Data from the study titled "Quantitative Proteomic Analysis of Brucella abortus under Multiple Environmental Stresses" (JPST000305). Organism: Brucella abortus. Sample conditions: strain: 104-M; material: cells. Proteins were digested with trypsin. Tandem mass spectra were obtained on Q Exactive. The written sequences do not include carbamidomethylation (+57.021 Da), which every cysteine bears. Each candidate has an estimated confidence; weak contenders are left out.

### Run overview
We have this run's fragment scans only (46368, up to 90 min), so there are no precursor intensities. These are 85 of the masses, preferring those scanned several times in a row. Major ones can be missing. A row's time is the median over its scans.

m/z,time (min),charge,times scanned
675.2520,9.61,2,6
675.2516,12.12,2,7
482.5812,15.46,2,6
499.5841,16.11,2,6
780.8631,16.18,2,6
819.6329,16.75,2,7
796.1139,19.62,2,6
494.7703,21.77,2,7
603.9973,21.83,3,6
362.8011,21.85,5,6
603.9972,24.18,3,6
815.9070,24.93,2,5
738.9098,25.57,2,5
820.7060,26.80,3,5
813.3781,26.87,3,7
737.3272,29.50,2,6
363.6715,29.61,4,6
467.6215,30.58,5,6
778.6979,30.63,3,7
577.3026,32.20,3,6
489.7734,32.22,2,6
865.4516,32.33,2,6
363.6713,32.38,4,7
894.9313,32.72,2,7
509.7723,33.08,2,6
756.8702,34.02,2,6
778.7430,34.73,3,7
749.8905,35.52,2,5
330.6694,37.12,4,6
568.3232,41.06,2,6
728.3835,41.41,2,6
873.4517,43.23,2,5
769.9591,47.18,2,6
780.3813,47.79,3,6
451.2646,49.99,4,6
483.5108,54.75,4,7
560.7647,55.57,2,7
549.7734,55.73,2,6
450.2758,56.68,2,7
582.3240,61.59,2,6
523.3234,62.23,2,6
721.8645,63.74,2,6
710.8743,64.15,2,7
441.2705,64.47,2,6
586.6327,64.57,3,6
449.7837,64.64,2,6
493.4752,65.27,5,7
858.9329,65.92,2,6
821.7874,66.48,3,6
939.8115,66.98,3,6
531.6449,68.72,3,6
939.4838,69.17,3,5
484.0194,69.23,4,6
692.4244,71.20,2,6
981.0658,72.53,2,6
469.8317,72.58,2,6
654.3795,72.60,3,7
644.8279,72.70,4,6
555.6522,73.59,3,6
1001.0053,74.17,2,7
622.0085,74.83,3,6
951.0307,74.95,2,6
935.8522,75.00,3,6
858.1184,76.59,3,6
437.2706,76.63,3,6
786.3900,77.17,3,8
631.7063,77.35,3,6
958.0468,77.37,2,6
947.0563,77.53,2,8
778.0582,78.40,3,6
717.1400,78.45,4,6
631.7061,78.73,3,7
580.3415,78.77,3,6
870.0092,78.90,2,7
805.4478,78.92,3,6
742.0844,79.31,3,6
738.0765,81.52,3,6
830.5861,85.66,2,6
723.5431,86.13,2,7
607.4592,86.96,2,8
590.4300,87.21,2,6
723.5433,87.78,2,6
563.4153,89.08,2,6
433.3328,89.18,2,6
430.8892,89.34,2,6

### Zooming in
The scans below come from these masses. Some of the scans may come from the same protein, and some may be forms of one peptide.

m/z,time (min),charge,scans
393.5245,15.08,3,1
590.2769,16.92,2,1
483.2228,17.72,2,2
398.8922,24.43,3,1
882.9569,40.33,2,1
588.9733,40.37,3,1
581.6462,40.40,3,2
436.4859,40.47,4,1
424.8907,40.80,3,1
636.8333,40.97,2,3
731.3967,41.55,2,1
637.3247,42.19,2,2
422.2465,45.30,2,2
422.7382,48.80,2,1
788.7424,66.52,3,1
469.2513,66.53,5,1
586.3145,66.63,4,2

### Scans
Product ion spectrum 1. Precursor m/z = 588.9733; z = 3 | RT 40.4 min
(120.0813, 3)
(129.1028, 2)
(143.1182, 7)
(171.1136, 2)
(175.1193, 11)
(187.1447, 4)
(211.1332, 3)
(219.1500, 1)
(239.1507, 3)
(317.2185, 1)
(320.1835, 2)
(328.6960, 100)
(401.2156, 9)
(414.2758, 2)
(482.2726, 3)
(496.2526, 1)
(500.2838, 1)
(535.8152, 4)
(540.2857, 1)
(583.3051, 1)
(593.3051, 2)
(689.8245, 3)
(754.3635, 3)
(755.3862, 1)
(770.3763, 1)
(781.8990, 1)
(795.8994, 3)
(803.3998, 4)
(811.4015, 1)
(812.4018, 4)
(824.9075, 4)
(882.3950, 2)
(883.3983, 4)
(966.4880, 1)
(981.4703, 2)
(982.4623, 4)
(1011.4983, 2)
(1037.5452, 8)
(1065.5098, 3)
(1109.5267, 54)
Assignment: none found

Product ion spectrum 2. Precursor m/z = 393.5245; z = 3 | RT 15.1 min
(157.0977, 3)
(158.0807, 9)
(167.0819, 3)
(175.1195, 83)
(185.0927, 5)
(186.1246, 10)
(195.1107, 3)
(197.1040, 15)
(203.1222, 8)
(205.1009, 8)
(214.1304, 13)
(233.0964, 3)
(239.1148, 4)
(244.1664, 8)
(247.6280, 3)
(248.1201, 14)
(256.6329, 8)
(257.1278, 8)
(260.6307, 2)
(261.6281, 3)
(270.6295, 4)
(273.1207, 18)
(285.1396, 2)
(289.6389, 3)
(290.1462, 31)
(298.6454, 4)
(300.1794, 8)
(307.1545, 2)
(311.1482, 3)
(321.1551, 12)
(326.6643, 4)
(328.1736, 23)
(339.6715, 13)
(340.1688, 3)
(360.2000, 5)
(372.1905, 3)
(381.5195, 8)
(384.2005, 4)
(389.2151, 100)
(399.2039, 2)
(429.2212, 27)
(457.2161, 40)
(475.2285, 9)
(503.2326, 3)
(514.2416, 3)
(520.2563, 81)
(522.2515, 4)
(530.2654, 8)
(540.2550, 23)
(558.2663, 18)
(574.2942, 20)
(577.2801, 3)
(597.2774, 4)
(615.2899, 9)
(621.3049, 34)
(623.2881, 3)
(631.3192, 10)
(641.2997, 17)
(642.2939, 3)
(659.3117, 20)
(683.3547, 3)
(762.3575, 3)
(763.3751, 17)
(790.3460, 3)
Assignment: GRNETTMVDR, probability 0.99
From: Small ribosomal subunit protein uS7 (rpsG, Q57CQ4)
Fragment matches: 175.1195 (y(1)); 195.1107 (y(3)^2+); 197.1040 (b(2)-NH3); 205.1009 (int. TM-CO); 214.1304 (b(2)); 233.0964 (int. TM); 260.6307 (y(4)^2+); 270.6295 (b(5)-H2O^2+); 273.1207 (y(2)-NH3); 290.1462 (y(2)); 300.1794 (a(3)); 311.1482 (b(3)-NH3); 321.1551 (b(6)-H2O^2+); 328.1736 (b(3)); 372.1905 (y(3)-NH3); 389.2151 (y(3)); 429.2212 (a(4)); 457.2161 (b(4)); 503.2326 (y(4)-NH3); 520.2563 (y(4)); 530.2654 (a(5)); 540.2550 (b(5)-H2O); 558.2663 (b(5)); 621.3049 (y(5)); 631.3192 (a(6)); 641.2997 (b(6)-H2O); 659.3117 (b(6)); 762.3575 (a(7)); 790.3460 (b(7))

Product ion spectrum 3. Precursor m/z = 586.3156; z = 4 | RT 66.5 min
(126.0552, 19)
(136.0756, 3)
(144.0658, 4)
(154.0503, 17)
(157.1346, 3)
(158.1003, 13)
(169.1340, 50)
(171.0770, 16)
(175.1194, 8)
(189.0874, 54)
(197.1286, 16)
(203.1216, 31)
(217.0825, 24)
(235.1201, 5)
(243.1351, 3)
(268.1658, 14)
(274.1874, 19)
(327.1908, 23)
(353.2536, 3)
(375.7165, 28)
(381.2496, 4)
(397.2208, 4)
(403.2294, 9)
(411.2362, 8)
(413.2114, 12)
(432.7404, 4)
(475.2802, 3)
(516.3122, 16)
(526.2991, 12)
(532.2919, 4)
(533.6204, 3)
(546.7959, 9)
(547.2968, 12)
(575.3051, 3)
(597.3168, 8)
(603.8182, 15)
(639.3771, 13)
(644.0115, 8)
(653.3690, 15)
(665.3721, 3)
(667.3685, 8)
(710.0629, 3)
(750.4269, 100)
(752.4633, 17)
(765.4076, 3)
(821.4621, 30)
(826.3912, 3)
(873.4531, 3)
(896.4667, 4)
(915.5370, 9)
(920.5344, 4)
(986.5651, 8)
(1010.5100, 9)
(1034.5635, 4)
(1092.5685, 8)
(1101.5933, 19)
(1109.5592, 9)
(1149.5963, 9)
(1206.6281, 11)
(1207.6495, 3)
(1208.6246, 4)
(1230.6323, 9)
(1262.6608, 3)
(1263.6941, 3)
Assignment: SEPVALFHQALDNVAPHIEVR, probability 0.99
From: Small ribosomal subunit protein uS7 (rpsG, Q57CQ4)
Fragment matches: 169.1340 (int. PV-CO); 175.1194 (y(1)); 189.0874 (a(2)); 197.1286 (int. PV); 217.0825 (b(2)); 235.1201 (int. PH); 243.1351 (int. IE); 268.1658 (int. PVA); 274.1874 (y(2)); 327.1908 (y(5)^2+); 375.7165 (y(6)^2+); 381.2496 (int. PVAL); 403.2294 (y(3)); 411.2362 (y(7)^2+); 516.3122 (y(4)); 532.2919 (y(19)^4+); 533.6204 (y(14)^3+); 575.3051 (y(10)^2+); 597.3168 (b(6)); 644.0115 (y(17)^3+); 653.3690 (y(5)); 665.3721 (int. PVALFH); 667.3685 (y(12)^2+); 750.4269 (y(6)); 821.4621 (y(7)); 873.4531 (y(15)^2+); 920.5344 (y(8)); 1034.5635 (y(9)); 1149.5963 (y(10)); 1262.6608 (y(11))
Probable co-eluting peptide: MVADLEDAYILLHEK (3+), giving 413.2114 (y(3)); 526.2991 (y(4)); 752.4633 (y(6)); 986.5651 (y(8)); 1101.5933 (y(9)); 1230.6323 (y(10))

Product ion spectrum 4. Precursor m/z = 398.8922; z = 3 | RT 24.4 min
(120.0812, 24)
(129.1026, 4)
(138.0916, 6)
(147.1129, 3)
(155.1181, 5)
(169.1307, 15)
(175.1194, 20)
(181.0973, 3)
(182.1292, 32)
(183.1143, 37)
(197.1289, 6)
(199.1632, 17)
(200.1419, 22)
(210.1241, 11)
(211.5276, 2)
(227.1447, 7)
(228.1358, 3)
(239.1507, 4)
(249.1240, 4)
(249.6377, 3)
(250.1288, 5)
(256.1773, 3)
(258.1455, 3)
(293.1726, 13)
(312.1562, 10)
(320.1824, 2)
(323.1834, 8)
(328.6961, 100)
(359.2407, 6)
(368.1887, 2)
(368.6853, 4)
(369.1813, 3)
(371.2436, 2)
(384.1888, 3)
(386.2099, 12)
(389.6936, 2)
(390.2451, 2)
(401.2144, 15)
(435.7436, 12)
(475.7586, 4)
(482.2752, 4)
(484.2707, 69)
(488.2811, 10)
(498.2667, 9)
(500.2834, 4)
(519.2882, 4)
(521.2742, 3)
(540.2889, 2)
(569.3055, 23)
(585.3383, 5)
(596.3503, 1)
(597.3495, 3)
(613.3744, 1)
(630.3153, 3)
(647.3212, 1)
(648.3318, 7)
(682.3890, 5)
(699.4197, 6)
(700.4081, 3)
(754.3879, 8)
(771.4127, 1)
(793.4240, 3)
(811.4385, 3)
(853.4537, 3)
Assignment: QVPVDVRPER, probability 0.99
From: Small ribosomal subunit protein uS7 (rpsG, Q57CQ4)
Fragment matches: 175.1194 (y(1)); 197.1289 (int. VP); 200.1419 (a(2)); 210.1241 (b(2)-H2O); 228.1358 (b(2)); 256.1773 (int. VR); 312.1562 (int. PVD); 320.1824 (y(5)-NH3^2+); 323.1834 (y(8)^3+); 328.6961 (y(5)^2+); 384.1888 (y(3)-NH3); 386.2099 (y(6)^2+); 401.2144 (y(3)); 435.7436 (y(7)^2+); 475.7586 (y(8)-NH3^2+); 482.2752 (int. VRPE); 484.2707 (y(8)^2+); 521.2742 (b(5)-H2O); 540.2889 (y(4)-NH3); 754.3879 (y(6)-NH3); 771.4127 (y(6)); 853.4537 (y(7)-NH3)

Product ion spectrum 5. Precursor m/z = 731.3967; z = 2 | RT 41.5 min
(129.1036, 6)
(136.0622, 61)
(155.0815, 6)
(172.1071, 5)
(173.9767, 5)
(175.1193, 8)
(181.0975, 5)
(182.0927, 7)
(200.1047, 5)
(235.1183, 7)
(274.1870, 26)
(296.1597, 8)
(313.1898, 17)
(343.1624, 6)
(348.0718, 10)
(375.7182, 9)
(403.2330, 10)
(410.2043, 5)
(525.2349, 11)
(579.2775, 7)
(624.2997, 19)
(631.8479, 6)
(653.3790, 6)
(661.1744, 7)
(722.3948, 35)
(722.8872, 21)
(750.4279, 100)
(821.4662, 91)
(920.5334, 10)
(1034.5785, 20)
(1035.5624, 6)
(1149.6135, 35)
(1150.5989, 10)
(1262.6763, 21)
Against scan 3, this peptide measures about 880.45 Da lighter. Recurring here: that scan's y(5), y(6), y(6)^2+, y(7), y(8), y(9), y(10) and y(11).
Assignment: QALDNVAPHIEVR, probability 0.99
From: Small ribosomal subunit protein uS7 (rpsG, Q57CQ4)
Fragment matches: 172.1071 (a(2)); 175.1193 (y(1)); 182.0927 (b(2)-H2O); 200.1047 (b(2)); 235.1183 (int. PH); 274.1870 (y(2)); 296.1597 (b(3)-NH3); 313.1898 (b(3)); 343.1624 (int. LDN); 375.7182 (y(6)^2+); 403.2330 (y(3)); 410.2043 (b(4)-H2O); 525.2349 (b(5)-NH3); 624.2997 (b(6)-NH3); 631.8479 (y(11)^2+); 653.3790 (y(5)); 722.3948 (precursor-H2O^2+); 722.8872 (precursor-NH3^2+); 750.4279 (y(6)); 821.4662 (y(7)); 920.5334 (y(8)); 1034.5785 (y(9)); 1149.6135 (y(10)); 1262.6763 (y(11))

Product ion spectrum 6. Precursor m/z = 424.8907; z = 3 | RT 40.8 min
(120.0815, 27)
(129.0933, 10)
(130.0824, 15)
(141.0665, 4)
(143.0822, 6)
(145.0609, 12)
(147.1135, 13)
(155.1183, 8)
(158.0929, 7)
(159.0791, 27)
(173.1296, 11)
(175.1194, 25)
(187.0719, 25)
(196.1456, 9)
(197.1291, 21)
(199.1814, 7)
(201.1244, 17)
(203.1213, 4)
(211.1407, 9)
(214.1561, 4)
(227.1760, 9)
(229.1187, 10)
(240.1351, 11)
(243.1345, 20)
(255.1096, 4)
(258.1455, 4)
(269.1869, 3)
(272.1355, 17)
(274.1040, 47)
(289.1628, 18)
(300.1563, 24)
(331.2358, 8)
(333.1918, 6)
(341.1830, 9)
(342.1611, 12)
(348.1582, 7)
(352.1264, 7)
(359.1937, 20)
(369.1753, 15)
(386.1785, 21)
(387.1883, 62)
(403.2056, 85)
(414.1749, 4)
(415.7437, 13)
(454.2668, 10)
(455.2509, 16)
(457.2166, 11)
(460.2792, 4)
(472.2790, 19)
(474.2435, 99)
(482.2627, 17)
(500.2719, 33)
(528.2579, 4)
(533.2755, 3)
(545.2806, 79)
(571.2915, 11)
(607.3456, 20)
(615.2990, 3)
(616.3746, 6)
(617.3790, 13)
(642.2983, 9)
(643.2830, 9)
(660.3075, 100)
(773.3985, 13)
Assignment: LSGELLDAANNR, probability 0.99
From: Small ribosomal subunit protein uS7 (rpsG, Q57CQ4)
Fragment matches: 143.0822 (int. AA); 145.0609 (int. SG); 158.0929 (y(1)-NH3); 173.1296 (a(2)); 175.1194 (y(1)); 187.0719 (int. GE); 199.1814 (int. LL-CO); 201.1244 (b(2)); 227.1760 (int. LL); 229.1187 (int. LD); 240.1351 (b(3)-H2O); 243.1345 (int. EL); 258.1455 (b(3)); 272.1355 (y(2)-NH3); 274.1040 (int. SGE); 289.1628 (y(2)); 300.1563 (int. GEL); 359.1937 (a(4)); 369.1753 (b(4)-H2O); 386.1785 (y(3)-NH3); 387.1883 (b(4)); 403.2056 (y(3)); 457.2166 (y(4)-NH3); 472.2790 (a(5)); 474.2435 (y(4)); 482.2627 (b(5)-H2O); 500.2719 (b(5)); 528.2579 (y(5)-NH3); 545.2806 (y(5)); 642.2983 (y(6)-H2O); 643.2830 (y(6)-NH3); 660.3075 (y(6)); 773.3985 (y(7))

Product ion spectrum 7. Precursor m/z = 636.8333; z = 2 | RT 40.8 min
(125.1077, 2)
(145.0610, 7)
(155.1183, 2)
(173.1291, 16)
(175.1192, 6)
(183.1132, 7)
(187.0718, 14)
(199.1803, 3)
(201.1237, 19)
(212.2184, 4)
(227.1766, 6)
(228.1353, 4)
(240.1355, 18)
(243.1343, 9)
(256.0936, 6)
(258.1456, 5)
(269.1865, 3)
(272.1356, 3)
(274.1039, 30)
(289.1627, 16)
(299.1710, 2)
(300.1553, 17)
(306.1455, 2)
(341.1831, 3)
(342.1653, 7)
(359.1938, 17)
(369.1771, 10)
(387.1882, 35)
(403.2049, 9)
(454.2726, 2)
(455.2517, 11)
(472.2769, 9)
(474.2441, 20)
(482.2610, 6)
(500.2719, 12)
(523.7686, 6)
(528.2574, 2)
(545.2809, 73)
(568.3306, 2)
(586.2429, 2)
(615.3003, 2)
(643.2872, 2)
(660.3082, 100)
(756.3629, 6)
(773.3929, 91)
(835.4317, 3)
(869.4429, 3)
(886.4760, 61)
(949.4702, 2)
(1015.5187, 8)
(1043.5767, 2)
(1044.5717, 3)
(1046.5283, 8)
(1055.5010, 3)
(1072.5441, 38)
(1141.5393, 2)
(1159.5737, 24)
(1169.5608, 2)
Same neutral mass as scan 6, in a different charge state and at about the same time. The peaks in common include that scan's b(5), y(1), y(2), y(3), y(4), y(5), y(6) and y(7).
Assignment: LSGELLDAANNR, probability 0.99
From: Small ribosomal subunit protein uS7 (rpsG, Q57CQ4)
Fragment matches: 145.0610 (int. SG); 173.1291 (a(2)); 175.1192 (y(1)); 183.1132 (b(2)-H2O); 187.0718 (int. GE); 199.1803 (int. LL-CO); 201.1237 (b(2)); 227.1766 (int. LL); 240.1355 (b(3)-H2O); 243.1343 (int. EL); 256.0936 (int. SGE-H2O); 258.1456 (b(3)); 272.1356 (y(2)-NH3); 274.1039 (int. SGE); 289.1627 (y(2)); 300.1553 (int. GEL); 359.1938 (a(4)); 369.1771 (b(4)-H2O); 387.1882 (b(4)); 403.2049 (y(3)); 472.2769 (a(5)); 474.2441 (y(4)); 482.2610 (b(5)-H2O); 500.2719 (b(5)); 528.2574 (y(5)-NH3); 545.2809 (y(5)); 643.2872 (y(6)-NH3); 660.3082 (y(6)); 756.3629 (y(7)-NH3); 773.3929 (y(7)); 869.4429 (y(8)-NH3); 886.4760 (y(8)); 1015.5187 (y(9)); 1072.5441 (y(10)); 1159.5737 (y(11))

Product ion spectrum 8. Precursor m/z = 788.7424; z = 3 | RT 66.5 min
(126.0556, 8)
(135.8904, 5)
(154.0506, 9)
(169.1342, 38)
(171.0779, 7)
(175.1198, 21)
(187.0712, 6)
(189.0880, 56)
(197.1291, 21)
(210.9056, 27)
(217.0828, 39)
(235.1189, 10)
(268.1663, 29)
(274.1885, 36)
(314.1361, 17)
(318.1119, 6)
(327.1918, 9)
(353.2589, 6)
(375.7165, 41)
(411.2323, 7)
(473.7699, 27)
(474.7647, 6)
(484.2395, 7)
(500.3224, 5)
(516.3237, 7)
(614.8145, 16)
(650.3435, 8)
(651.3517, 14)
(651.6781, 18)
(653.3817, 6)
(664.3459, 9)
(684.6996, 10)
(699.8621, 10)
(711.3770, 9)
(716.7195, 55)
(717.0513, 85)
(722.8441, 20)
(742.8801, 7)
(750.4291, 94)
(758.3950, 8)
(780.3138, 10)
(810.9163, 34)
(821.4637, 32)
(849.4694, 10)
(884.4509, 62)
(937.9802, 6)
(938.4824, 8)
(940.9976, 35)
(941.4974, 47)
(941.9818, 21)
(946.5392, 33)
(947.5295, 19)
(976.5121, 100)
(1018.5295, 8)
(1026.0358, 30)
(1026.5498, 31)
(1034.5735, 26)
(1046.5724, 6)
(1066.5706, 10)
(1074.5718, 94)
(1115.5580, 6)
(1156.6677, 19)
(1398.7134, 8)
Compared with scan 3, this peptide measures about 21.97 Da heavier. The peaks in common include scan 3's y(4), y(5), y(5)^2+, y(6), y(6)^2+, y(7), y(7)^2+ and y(9). Shifted by that mass, divided by the ion's charge: that scan's y(15)^2+ to 884.4509.
Assignment: SEPVALFHQALDNVAPHIEVR with a sodium ion in place of a proton (+21.982 Da) (unlocalised), probability 0.90
From: Small ribosomal subunit protein uS7 (rpsG, Q57CQ4)
Fragment matches: 169.1342 (int. PV-CO); 175.1198 (y(1)); 189.0880 (a(2)); 197.1291 (int. PV); 217.0828 (b(2)); 235.1189 (int. PH); 268.1663 (int. PVA); 274.1885 (y(2)); 314.1361 (b(3)); 327.1918 (y(5)^2+); 375.7165 (y(6)^2+); 411.2323 (y(7)^2+); 484.2395 (b(5)); 516.3237 (y(4)); 653.3817 (y(5)); 716.7195 (y(19)^3+); 717.0513 (y(19)^3+ M+1); 722.8441 (b(13)^2+); 750.4291 (y(6)); 810.9163 (y(14)^2+); 821.4637 (y(7)); 884.4509 (y(15)^2+); 940.9976 (y(16)^2+); 941.4974 (y(16)^2+ M+1); 976.5121 (y(17)^2+); 1026.0358 (y(18)^2+); 1034.5735 (y(9)); 1074.5718 (y(19)^2+)

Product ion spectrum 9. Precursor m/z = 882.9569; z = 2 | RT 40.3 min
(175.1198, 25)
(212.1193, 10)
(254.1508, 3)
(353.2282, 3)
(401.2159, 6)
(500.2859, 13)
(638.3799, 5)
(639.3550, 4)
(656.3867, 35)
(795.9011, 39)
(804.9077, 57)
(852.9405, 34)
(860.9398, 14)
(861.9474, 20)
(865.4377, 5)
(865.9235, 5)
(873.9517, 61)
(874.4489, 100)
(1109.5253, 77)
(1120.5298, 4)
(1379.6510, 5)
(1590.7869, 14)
Assignment: VGGATYQVPVDVRPER plus a sodium ion in place of a proton (+21.982 Da), site not determined, probability 0.40
From: Small ribosomal subunit protein uS7 (rpsG, Q57CQ4), if the peptide is right
Fragment matches: 175.1198 (y(1)); 353.2282 (int. VRP); 401.2159 (y(3)); 638.3799 (y(5)-H2O); 639.3550 (y(5)-NH3); 656.3867 (y(5)); 795.9011 (b(15)^2+); 804.9077 (y(14)^2+); 873.9517 (precursor-H2O^2+); 874.4489 (precursor-NH3^2+); 1109.5253 (b(11)); 1590.7869 (b(15))

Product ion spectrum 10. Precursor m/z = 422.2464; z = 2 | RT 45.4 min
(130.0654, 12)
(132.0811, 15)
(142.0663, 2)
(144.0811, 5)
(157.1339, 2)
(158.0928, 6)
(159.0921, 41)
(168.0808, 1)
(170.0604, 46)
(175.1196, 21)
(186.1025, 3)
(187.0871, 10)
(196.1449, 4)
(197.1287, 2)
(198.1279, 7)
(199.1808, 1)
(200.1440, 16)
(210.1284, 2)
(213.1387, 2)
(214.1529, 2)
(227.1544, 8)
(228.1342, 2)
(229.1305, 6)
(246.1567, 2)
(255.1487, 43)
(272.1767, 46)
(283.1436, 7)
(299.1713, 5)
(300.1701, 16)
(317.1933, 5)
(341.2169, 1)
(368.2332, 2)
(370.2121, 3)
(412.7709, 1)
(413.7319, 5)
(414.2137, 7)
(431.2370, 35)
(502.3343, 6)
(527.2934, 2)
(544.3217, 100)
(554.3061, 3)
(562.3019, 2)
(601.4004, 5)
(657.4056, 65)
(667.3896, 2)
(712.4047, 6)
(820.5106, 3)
Assignment: WLINAAR, probability 0.99
From: Small ribosomal subunit protein uS7 (rpsG, Q57CQ4)
Fragment matches: 158.0928 (y(1)-NH3); 159.0921 (imm. W); 175.1196 (y(1)); 228.1342 (int. IN); 229.1305 (y(2)-NH3); 246.1567 (y(2)); 272.1767 (a(2)); 299.1713 (int. INA); 300.1701 (b(2)); 317.1933 (y(3)); 341.2169 (int. LIN); 370.2121 (int. INAA); 413.7319 (precursor-NH3^2+); 414.2137 (y(4)-NH3); 431.2370 (y(4)); 527.2934 (b(4)); 544.3217 (y(5)); 657.4056 (y(6))

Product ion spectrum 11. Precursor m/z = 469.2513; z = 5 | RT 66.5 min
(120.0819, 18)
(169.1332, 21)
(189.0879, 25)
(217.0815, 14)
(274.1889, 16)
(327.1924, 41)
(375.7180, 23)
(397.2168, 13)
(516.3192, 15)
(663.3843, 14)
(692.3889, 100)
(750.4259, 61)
Same neutral mass as scan 3, in a different charge state and at about the same time. Shared peaks include scan 3's b(2), y(2), y(4), y(5)^2+, y(6) and y(6)^2+.
Assignment: SEPVALFHQALDNVAPHIEVR, probability 0.90
From: Small ribosomal subunit protein uS7 (rpsG, Q57CQ4)
Fragment matches: 120.0819 (imm. F); 189.0879 (a(2)); 217.0815 (b(2)); 274.1889 (y(2)); 327.1924 (y(5)^2+); 375.7180 (y(6)^2+); 516.3192 (y(4)); 750.4259 (y(6))

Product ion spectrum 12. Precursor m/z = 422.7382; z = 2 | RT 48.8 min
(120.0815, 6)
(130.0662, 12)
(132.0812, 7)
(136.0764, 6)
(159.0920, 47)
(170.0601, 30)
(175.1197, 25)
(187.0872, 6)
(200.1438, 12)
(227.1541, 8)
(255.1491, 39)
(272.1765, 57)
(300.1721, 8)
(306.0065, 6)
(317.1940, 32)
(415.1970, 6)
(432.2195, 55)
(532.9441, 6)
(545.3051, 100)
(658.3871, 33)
Relative to scan 10, this peptide measures about 0.98 Da heavier. Shared peaks include that scan's b(2), y(1) and y(3). Moved by the same mass: that scan's y(4) to 432.2195, y(5) to 545.3051, y(6) to 658.3871.
Assignment: WLIN[+0.9840]AAR, probability 0.99
From: Small ribosomal subunit protein uS7 (rpsG, Q57CQ4)
Fragment matches: 159.0920 (imm. W); 175.1197 (y(1)); 272.1765 (a(2)); 300.1721 (b(2)); 317.1940 (y(3)); 415.1970 (y(4)-NH3); 432.2195 (y(4)); 545.3051 (y(5)); 658.3871 (y(6))

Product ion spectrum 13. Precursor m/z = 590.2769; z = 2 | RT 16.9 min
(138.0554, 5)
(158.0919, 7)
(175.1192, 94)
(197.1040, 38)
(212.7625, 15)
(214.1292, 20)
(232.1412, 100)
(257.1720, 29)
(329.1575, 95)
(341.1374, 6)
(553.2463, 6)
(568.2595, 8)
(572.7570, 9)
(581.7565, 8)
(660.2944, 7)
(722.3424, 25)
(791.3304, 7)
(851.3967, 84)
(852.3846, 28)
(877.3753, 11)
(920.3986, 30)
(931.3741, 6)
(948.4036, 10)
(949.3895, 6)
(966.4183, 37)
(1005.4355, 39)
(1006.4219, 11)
Compared with scan 2, this peptide measures about 0.99 Da heavier. Shared peaks include scan 2's b(2) and y(1). Shifted by that mass: scan 2's b(3) to 329.1575, b(6) to 660.2944, b(7) to 791.3304.
Assignment: GRN[+0.9840]ETTMVDR, probability 0.99
From: Small ribosomal subunit protein uS7 (rpsG, Q57CQ4)
Fragment matches: 158.0919 (y(1)-NH3); 175.1192 (y(1)); 197.1040 (b(2)-NH3); 214.1292 (b(2)); 329.1575 (b(3)); 553.2463 (y(9)-NH3^2+); 581.7565 (precursor-NH3^2+); 660.2944 (b(6)); 722.3424 (y(6)); 791.3304 (b(7)); 851.3967 (y(7)); 948.4036 (y(8)-H2O); 949.3895 (y(8)-NH3); 966.4183 (y(8)); 1005.4355 (b(9))

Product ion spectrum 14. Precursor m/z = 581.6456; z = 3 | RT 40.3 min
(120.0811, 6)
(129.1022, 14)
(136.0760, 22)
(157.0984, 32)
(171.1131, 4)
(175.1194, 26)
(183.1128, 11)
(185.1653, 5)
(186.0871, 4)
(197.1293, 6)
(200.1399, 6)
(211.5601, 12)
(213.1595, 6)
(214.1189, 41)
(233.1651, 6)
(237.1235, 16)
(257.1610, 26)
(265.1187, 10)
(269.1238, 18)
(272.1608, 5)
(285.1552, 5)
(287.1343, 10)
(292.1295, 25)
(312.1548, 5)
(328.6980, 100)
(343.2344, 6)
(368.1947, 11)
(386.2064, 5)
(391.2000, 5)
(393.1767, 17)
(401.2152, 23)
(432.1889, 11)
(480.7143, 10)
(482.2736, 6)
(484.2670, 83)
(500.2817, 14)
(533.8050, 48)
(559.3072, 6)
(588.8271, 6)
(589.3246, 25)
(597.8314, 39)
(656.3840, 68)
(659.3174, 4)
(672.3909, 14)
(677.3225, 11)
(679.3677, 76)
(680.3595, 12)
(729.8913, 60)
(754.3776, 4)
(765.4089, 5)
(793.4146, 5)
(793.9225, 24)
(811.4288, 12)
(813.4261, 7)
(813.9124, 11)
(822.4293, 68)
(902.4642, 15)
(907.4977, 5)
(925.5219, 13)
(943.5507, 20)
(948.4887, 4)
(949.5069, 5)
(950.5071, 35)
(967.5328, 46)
Against scan 4, the neutral mass is about 548.26 Da heavier. Recurring here: scan 4's y(1), y(3), y(5)^2+ and y(8)^2+.
Assignment: VGGATYQVPVDVRPER, probability 0.99
From: Small ribosomal subunit protein uS7 (rpsG, Q57CQ4)
Fragment matches: 129.1022 (a(2)); 136.0760 (imm. Y); 157.0984 (b(2)); 175.1194 (y(1)); 186.0871 (int. GGA); 197.1293 (int. VP); 214.1189 (b(3)); 237.1235 (int. TY-CO); 257.1610 (a(4)); 265.1187 (int. TY); 285.1552 (b(4)); 287.1343 (y(2)-NH3); 292.1295 (int. YQ); 312.1548 (int. PVD); 328.6980 (y(5)^2+); 368.1947 (b(5)-H2O); 386.2064 (b(5)); 391.2000 (int. YQV); 393.1767 (int. TYQ); 401.2152 (y(3)); 482.2736 (int. VRPE); 484.2670 (y(8)^2+); 533.8050 (y(9)^2+); 588.8271 (y(10)-H2O^2+); 589.3246 (y(10)-NH3^2+); 597.8314 (y(10)^2+); 656.3840 (y(5)); 659.3174 (b(7)-H2O); 677.3225 (b(7)); 679.3677 (y(11)^2+); 729.8913 (y(12)^2+); 754.3776 (y(6)-NH3); 765.4089 (y(13)^2+); 793.9225 (y(14)^2+); 813.4261 (y(15)-H2O^2+); 813.9124 (y(15)-NH3^2+); 822.4293 (y(15)^2+); 950.5071 (y(8)-NH3); 967.5328 (y(8))

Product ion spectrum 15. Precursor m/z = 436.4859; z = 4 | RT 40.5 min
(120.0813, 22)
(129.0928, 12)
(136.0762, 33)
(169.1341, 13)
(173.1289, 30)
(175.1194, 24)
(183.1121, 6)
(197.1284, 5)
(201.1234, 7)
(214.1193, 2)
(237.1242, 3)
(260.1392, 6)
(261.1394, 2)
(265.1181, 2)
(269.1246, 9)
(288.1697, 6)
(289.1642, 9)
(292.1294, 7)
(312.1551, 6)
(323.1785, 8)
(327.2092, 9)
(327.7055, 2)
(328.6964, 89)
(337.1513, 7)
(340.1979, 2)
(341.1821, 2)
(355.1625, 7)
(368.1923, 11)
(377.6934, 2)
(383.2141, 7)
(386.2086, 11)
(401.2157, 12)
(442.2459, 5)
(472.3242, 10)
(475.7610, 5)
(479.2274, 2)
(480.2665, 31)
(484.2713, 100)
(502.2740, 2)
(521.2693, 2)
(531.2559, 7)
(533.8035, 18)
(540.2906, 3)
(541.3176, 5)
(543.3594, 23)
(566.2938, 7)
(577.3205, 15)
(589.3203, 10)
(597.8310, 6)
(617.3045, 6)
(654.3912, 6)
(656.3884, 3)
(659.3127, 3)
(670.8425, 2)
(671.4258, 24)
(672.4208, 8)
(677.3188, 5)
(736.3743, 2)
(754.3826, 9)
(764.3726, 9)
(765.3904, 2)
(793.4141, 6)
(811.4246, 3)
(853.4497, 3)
Same neutral mass as scan 14, in a different charge state and at about the same time. The peaks in common include that scan's b(7), y(1), y(3), y(5), y(5)^2+, y(8)^2+, y(9)^2+ and y(10)^2+.
Assignment: VGGATYQVPVDVRPER, probability 0.99
From: Small ribosomal subunit protein uS7 (rpsG, Q57CQ4)
Fragment matches: 136.0762 (imm. Y); 169.1341 (int. VP-CO); 175.1194 (y(1)); 197.1284 (int. VP); 214.1193 (b(3)); 237.1242 (int. TY-CO); 265.1181 (int. TY); 292.1294 (int. YQ); 312.1551 (int. PVD); 323.1785 (y(8)^3+); 328.6964 (y(5)^2+); 368.1923 (b(5)-H2O); 377.6934 (y(6)-NH3^2+); 386.2086 (b(5)); 401.2157 (y(3)); 475.7610 (y(8)-NH3^2+); 484.2713 (y(8)^2+); 531.2559 (b(6)-H2O); 533.8035 (y(9)^2+); 540.2906 (y(4)-NH3); 589.3203 (y(10)-NH3^2+); 597.8310 (y(10)^2+); 656.3884 (y(5)); 659.3127 (b(7)-H2O); 670.8425 (y(11)-NH3^2+); 677.3188 (b(7)); 754.3826 (y(6)-NH3); 853.4497 (y(7)-NH3)

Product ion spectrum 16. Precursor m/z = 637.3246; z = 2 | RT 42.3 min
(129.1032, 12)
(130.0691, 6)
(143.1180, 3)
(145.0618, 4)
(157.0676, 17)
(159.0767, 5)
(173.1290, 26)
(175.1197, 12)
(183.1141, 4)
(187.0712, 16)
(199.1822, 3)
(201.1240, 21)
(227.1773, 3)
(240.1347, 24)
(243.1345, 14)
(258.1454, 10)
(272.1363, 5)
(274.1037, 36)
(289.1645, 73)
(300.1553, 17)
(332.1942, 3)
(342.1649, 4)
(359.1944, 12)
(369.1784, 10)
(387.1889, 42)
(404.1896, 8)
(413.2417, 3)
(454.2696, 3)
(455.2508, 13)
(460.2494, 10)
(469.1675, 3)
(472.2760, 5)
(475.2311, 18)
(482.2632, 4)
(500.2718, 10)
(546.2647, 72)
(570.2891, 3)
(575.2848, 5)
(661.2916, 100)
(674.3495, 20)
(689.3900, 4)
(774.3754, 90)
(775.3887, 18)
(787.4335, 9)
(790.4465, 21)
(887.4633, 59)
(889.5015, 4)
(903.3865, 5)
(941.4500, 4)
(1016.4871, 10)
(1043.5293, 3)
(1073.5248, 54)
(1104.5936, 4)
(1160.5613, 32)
Compared with scan 7, the neutral mass is about 0.98 Da heavier. The peaks in common include scan 7's b(2), b(3), b(4), b(5), y(1) and y(2). Moved by the same mass: scan 7's y(3) to 404.1896, y(4) to 475.2311, y(5) to 546.2647, y(6) to 661.2916, y(7) to 774.3754.
Assignment: LSGELLDAAN[+0.9840]NR, probability 0.98
From: Small ribosomal subunit protein uS7 (rpsG, Q57CQ4)
Fragment matches: 145.0618 (int. SG); 159.0767 (int. GE-CO); 173.1290 (a(2)); 175.1197 (y(1)); 183.1141 (b(2)-H2O); 187.0712 (int. GE); 199.1822 (int. LL-CO); 201.1240 (b(2)); 227.1773 (int. LL); 240.1347 (b(3)-H2O); 243.1345 (int. EL); 258.1454 (b(3)); 272.1363 (y(2)-NH3); 274.1037 (int. SGE); 289.1645 (y(2)); 300.1553 (int. GEL); 359.1944 (a(4)); 369.1784 (b(4)-H2O); 387.1889 (b(4)); 404.1896 (y(3)); 413.2417 (int. GELL); 472.2760 (a(5)); 475.2311 (y(4)); 482.2632 (b(5)-H2O); 500.2718 (b(5)); 546.2647 (y(5)); 661.2916 (y(6)); 774.3754 (y(7)); 887.4633 (y(8)); 1073.5248 (y(10)); 1160.5613 (y(11))

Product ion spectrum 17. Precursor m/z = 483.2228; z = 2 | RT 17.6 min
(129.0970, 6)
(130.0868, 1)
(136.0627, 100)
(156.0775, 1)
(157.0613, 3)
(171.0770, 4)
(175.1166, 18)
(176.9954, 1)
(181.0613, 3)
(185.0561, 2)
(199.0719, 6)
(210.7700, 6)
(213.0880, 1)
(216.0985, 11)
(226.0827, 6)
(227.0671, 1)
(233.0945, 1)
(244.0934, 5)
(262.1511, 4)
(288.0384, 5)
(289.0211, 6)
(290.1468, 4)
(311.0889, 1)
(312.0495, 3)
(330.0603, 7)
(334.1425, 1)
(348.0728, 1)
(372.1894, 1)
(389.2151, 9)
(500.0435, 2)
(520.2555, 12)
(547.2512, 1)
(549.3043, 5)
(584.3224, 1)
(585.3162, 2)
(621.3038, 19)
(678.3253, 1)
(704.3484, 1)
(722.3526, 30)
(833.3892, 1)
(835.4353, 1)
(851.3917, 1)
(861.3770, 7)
Against scan 2, this peptide measures about 213.12 Da lighter. Shared peaks include scan 2's y(1), y(2), y(3), y(4) and y(5). Shifted by that mass: scan 2's b(4) to 244.0934 (b(2) here).
Assignment: NETTMVDR, probability 0.99
From: Small ribosomal subunit protein uS7 (rpsG, Q57CQ4)
Fragment matches: 175.1166 (y(1)); 216.0985 (a(2)); 226.0827 (b(2)-H2O); 227.0671 (b(2)-NH3); 244.0934 (b(2)); 290.1468 (y(2)); 334.1425 (int. TTM); 372.1894 (y(3)-NH3); 389.2151 (y(3)); 520.2555 (y(4)); 621.3038 (y(5)); 722.3526 (y(6)); 833.3892 (y(7)-H2O); 851.3917 (y(7))

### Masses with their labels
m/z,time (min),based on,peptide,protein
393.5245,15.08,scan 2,GRNETTMVDR,rpsG
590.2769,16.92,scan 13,GRN[+0.9840]ETTMVDR,rpsG
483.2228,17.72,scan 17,NETTMVDR,rpsG
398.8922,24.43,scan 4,QVPVDVRPER,rpsG
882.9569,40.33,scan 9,"VGGATYQVPVDVRPER plus a sodium ion in place of a proton (+21.982 Da), site not determined (only a guess)","rpsG, if the peptide is right"
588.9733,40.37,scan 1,not assigned,-
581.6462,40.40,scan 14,VGGATYQVPVDVRPER,rpsG
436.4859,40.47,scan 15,VGGATYQVPVDVRPER,rpsG
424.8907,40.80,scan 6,LSGELLDAANNR,rpsG
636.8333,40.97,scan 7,LSGELLDAANNR,rpsG
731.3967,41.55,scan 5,QALDNVAPHIEVR,rpsG
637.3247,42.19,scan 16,LSGELLDAAN[+0.9840]NR,rpsG
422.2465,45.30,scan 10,WLINAAR,rpsG
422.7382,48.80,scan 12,WLIN[+0.9840]AAR,rpsG
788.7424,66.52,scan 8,"SEPVALFHQALDNVAPHIEVR plus a sodium ion in place of a proton (+21.982 Da), site not determined",rpsG
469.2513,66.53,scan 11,SEPVALFHQALDNVAPHIEVR,rpsG
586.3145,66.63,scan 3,SEPVALFHQALDNVAPHIEVR,rpsG

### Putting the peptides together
- Scans 2, 3, 4, 5, 6, 7, 8, 10, 11, 12, 13, 14, 15, 16 and 17: 8 peptides of Small ribosomal subunit protein uS7 (rpsG, Q57CQ4). These scans cover residues 56-76, 80-95 and 103-131 of its 156 residues. Scan 9 may belong here too.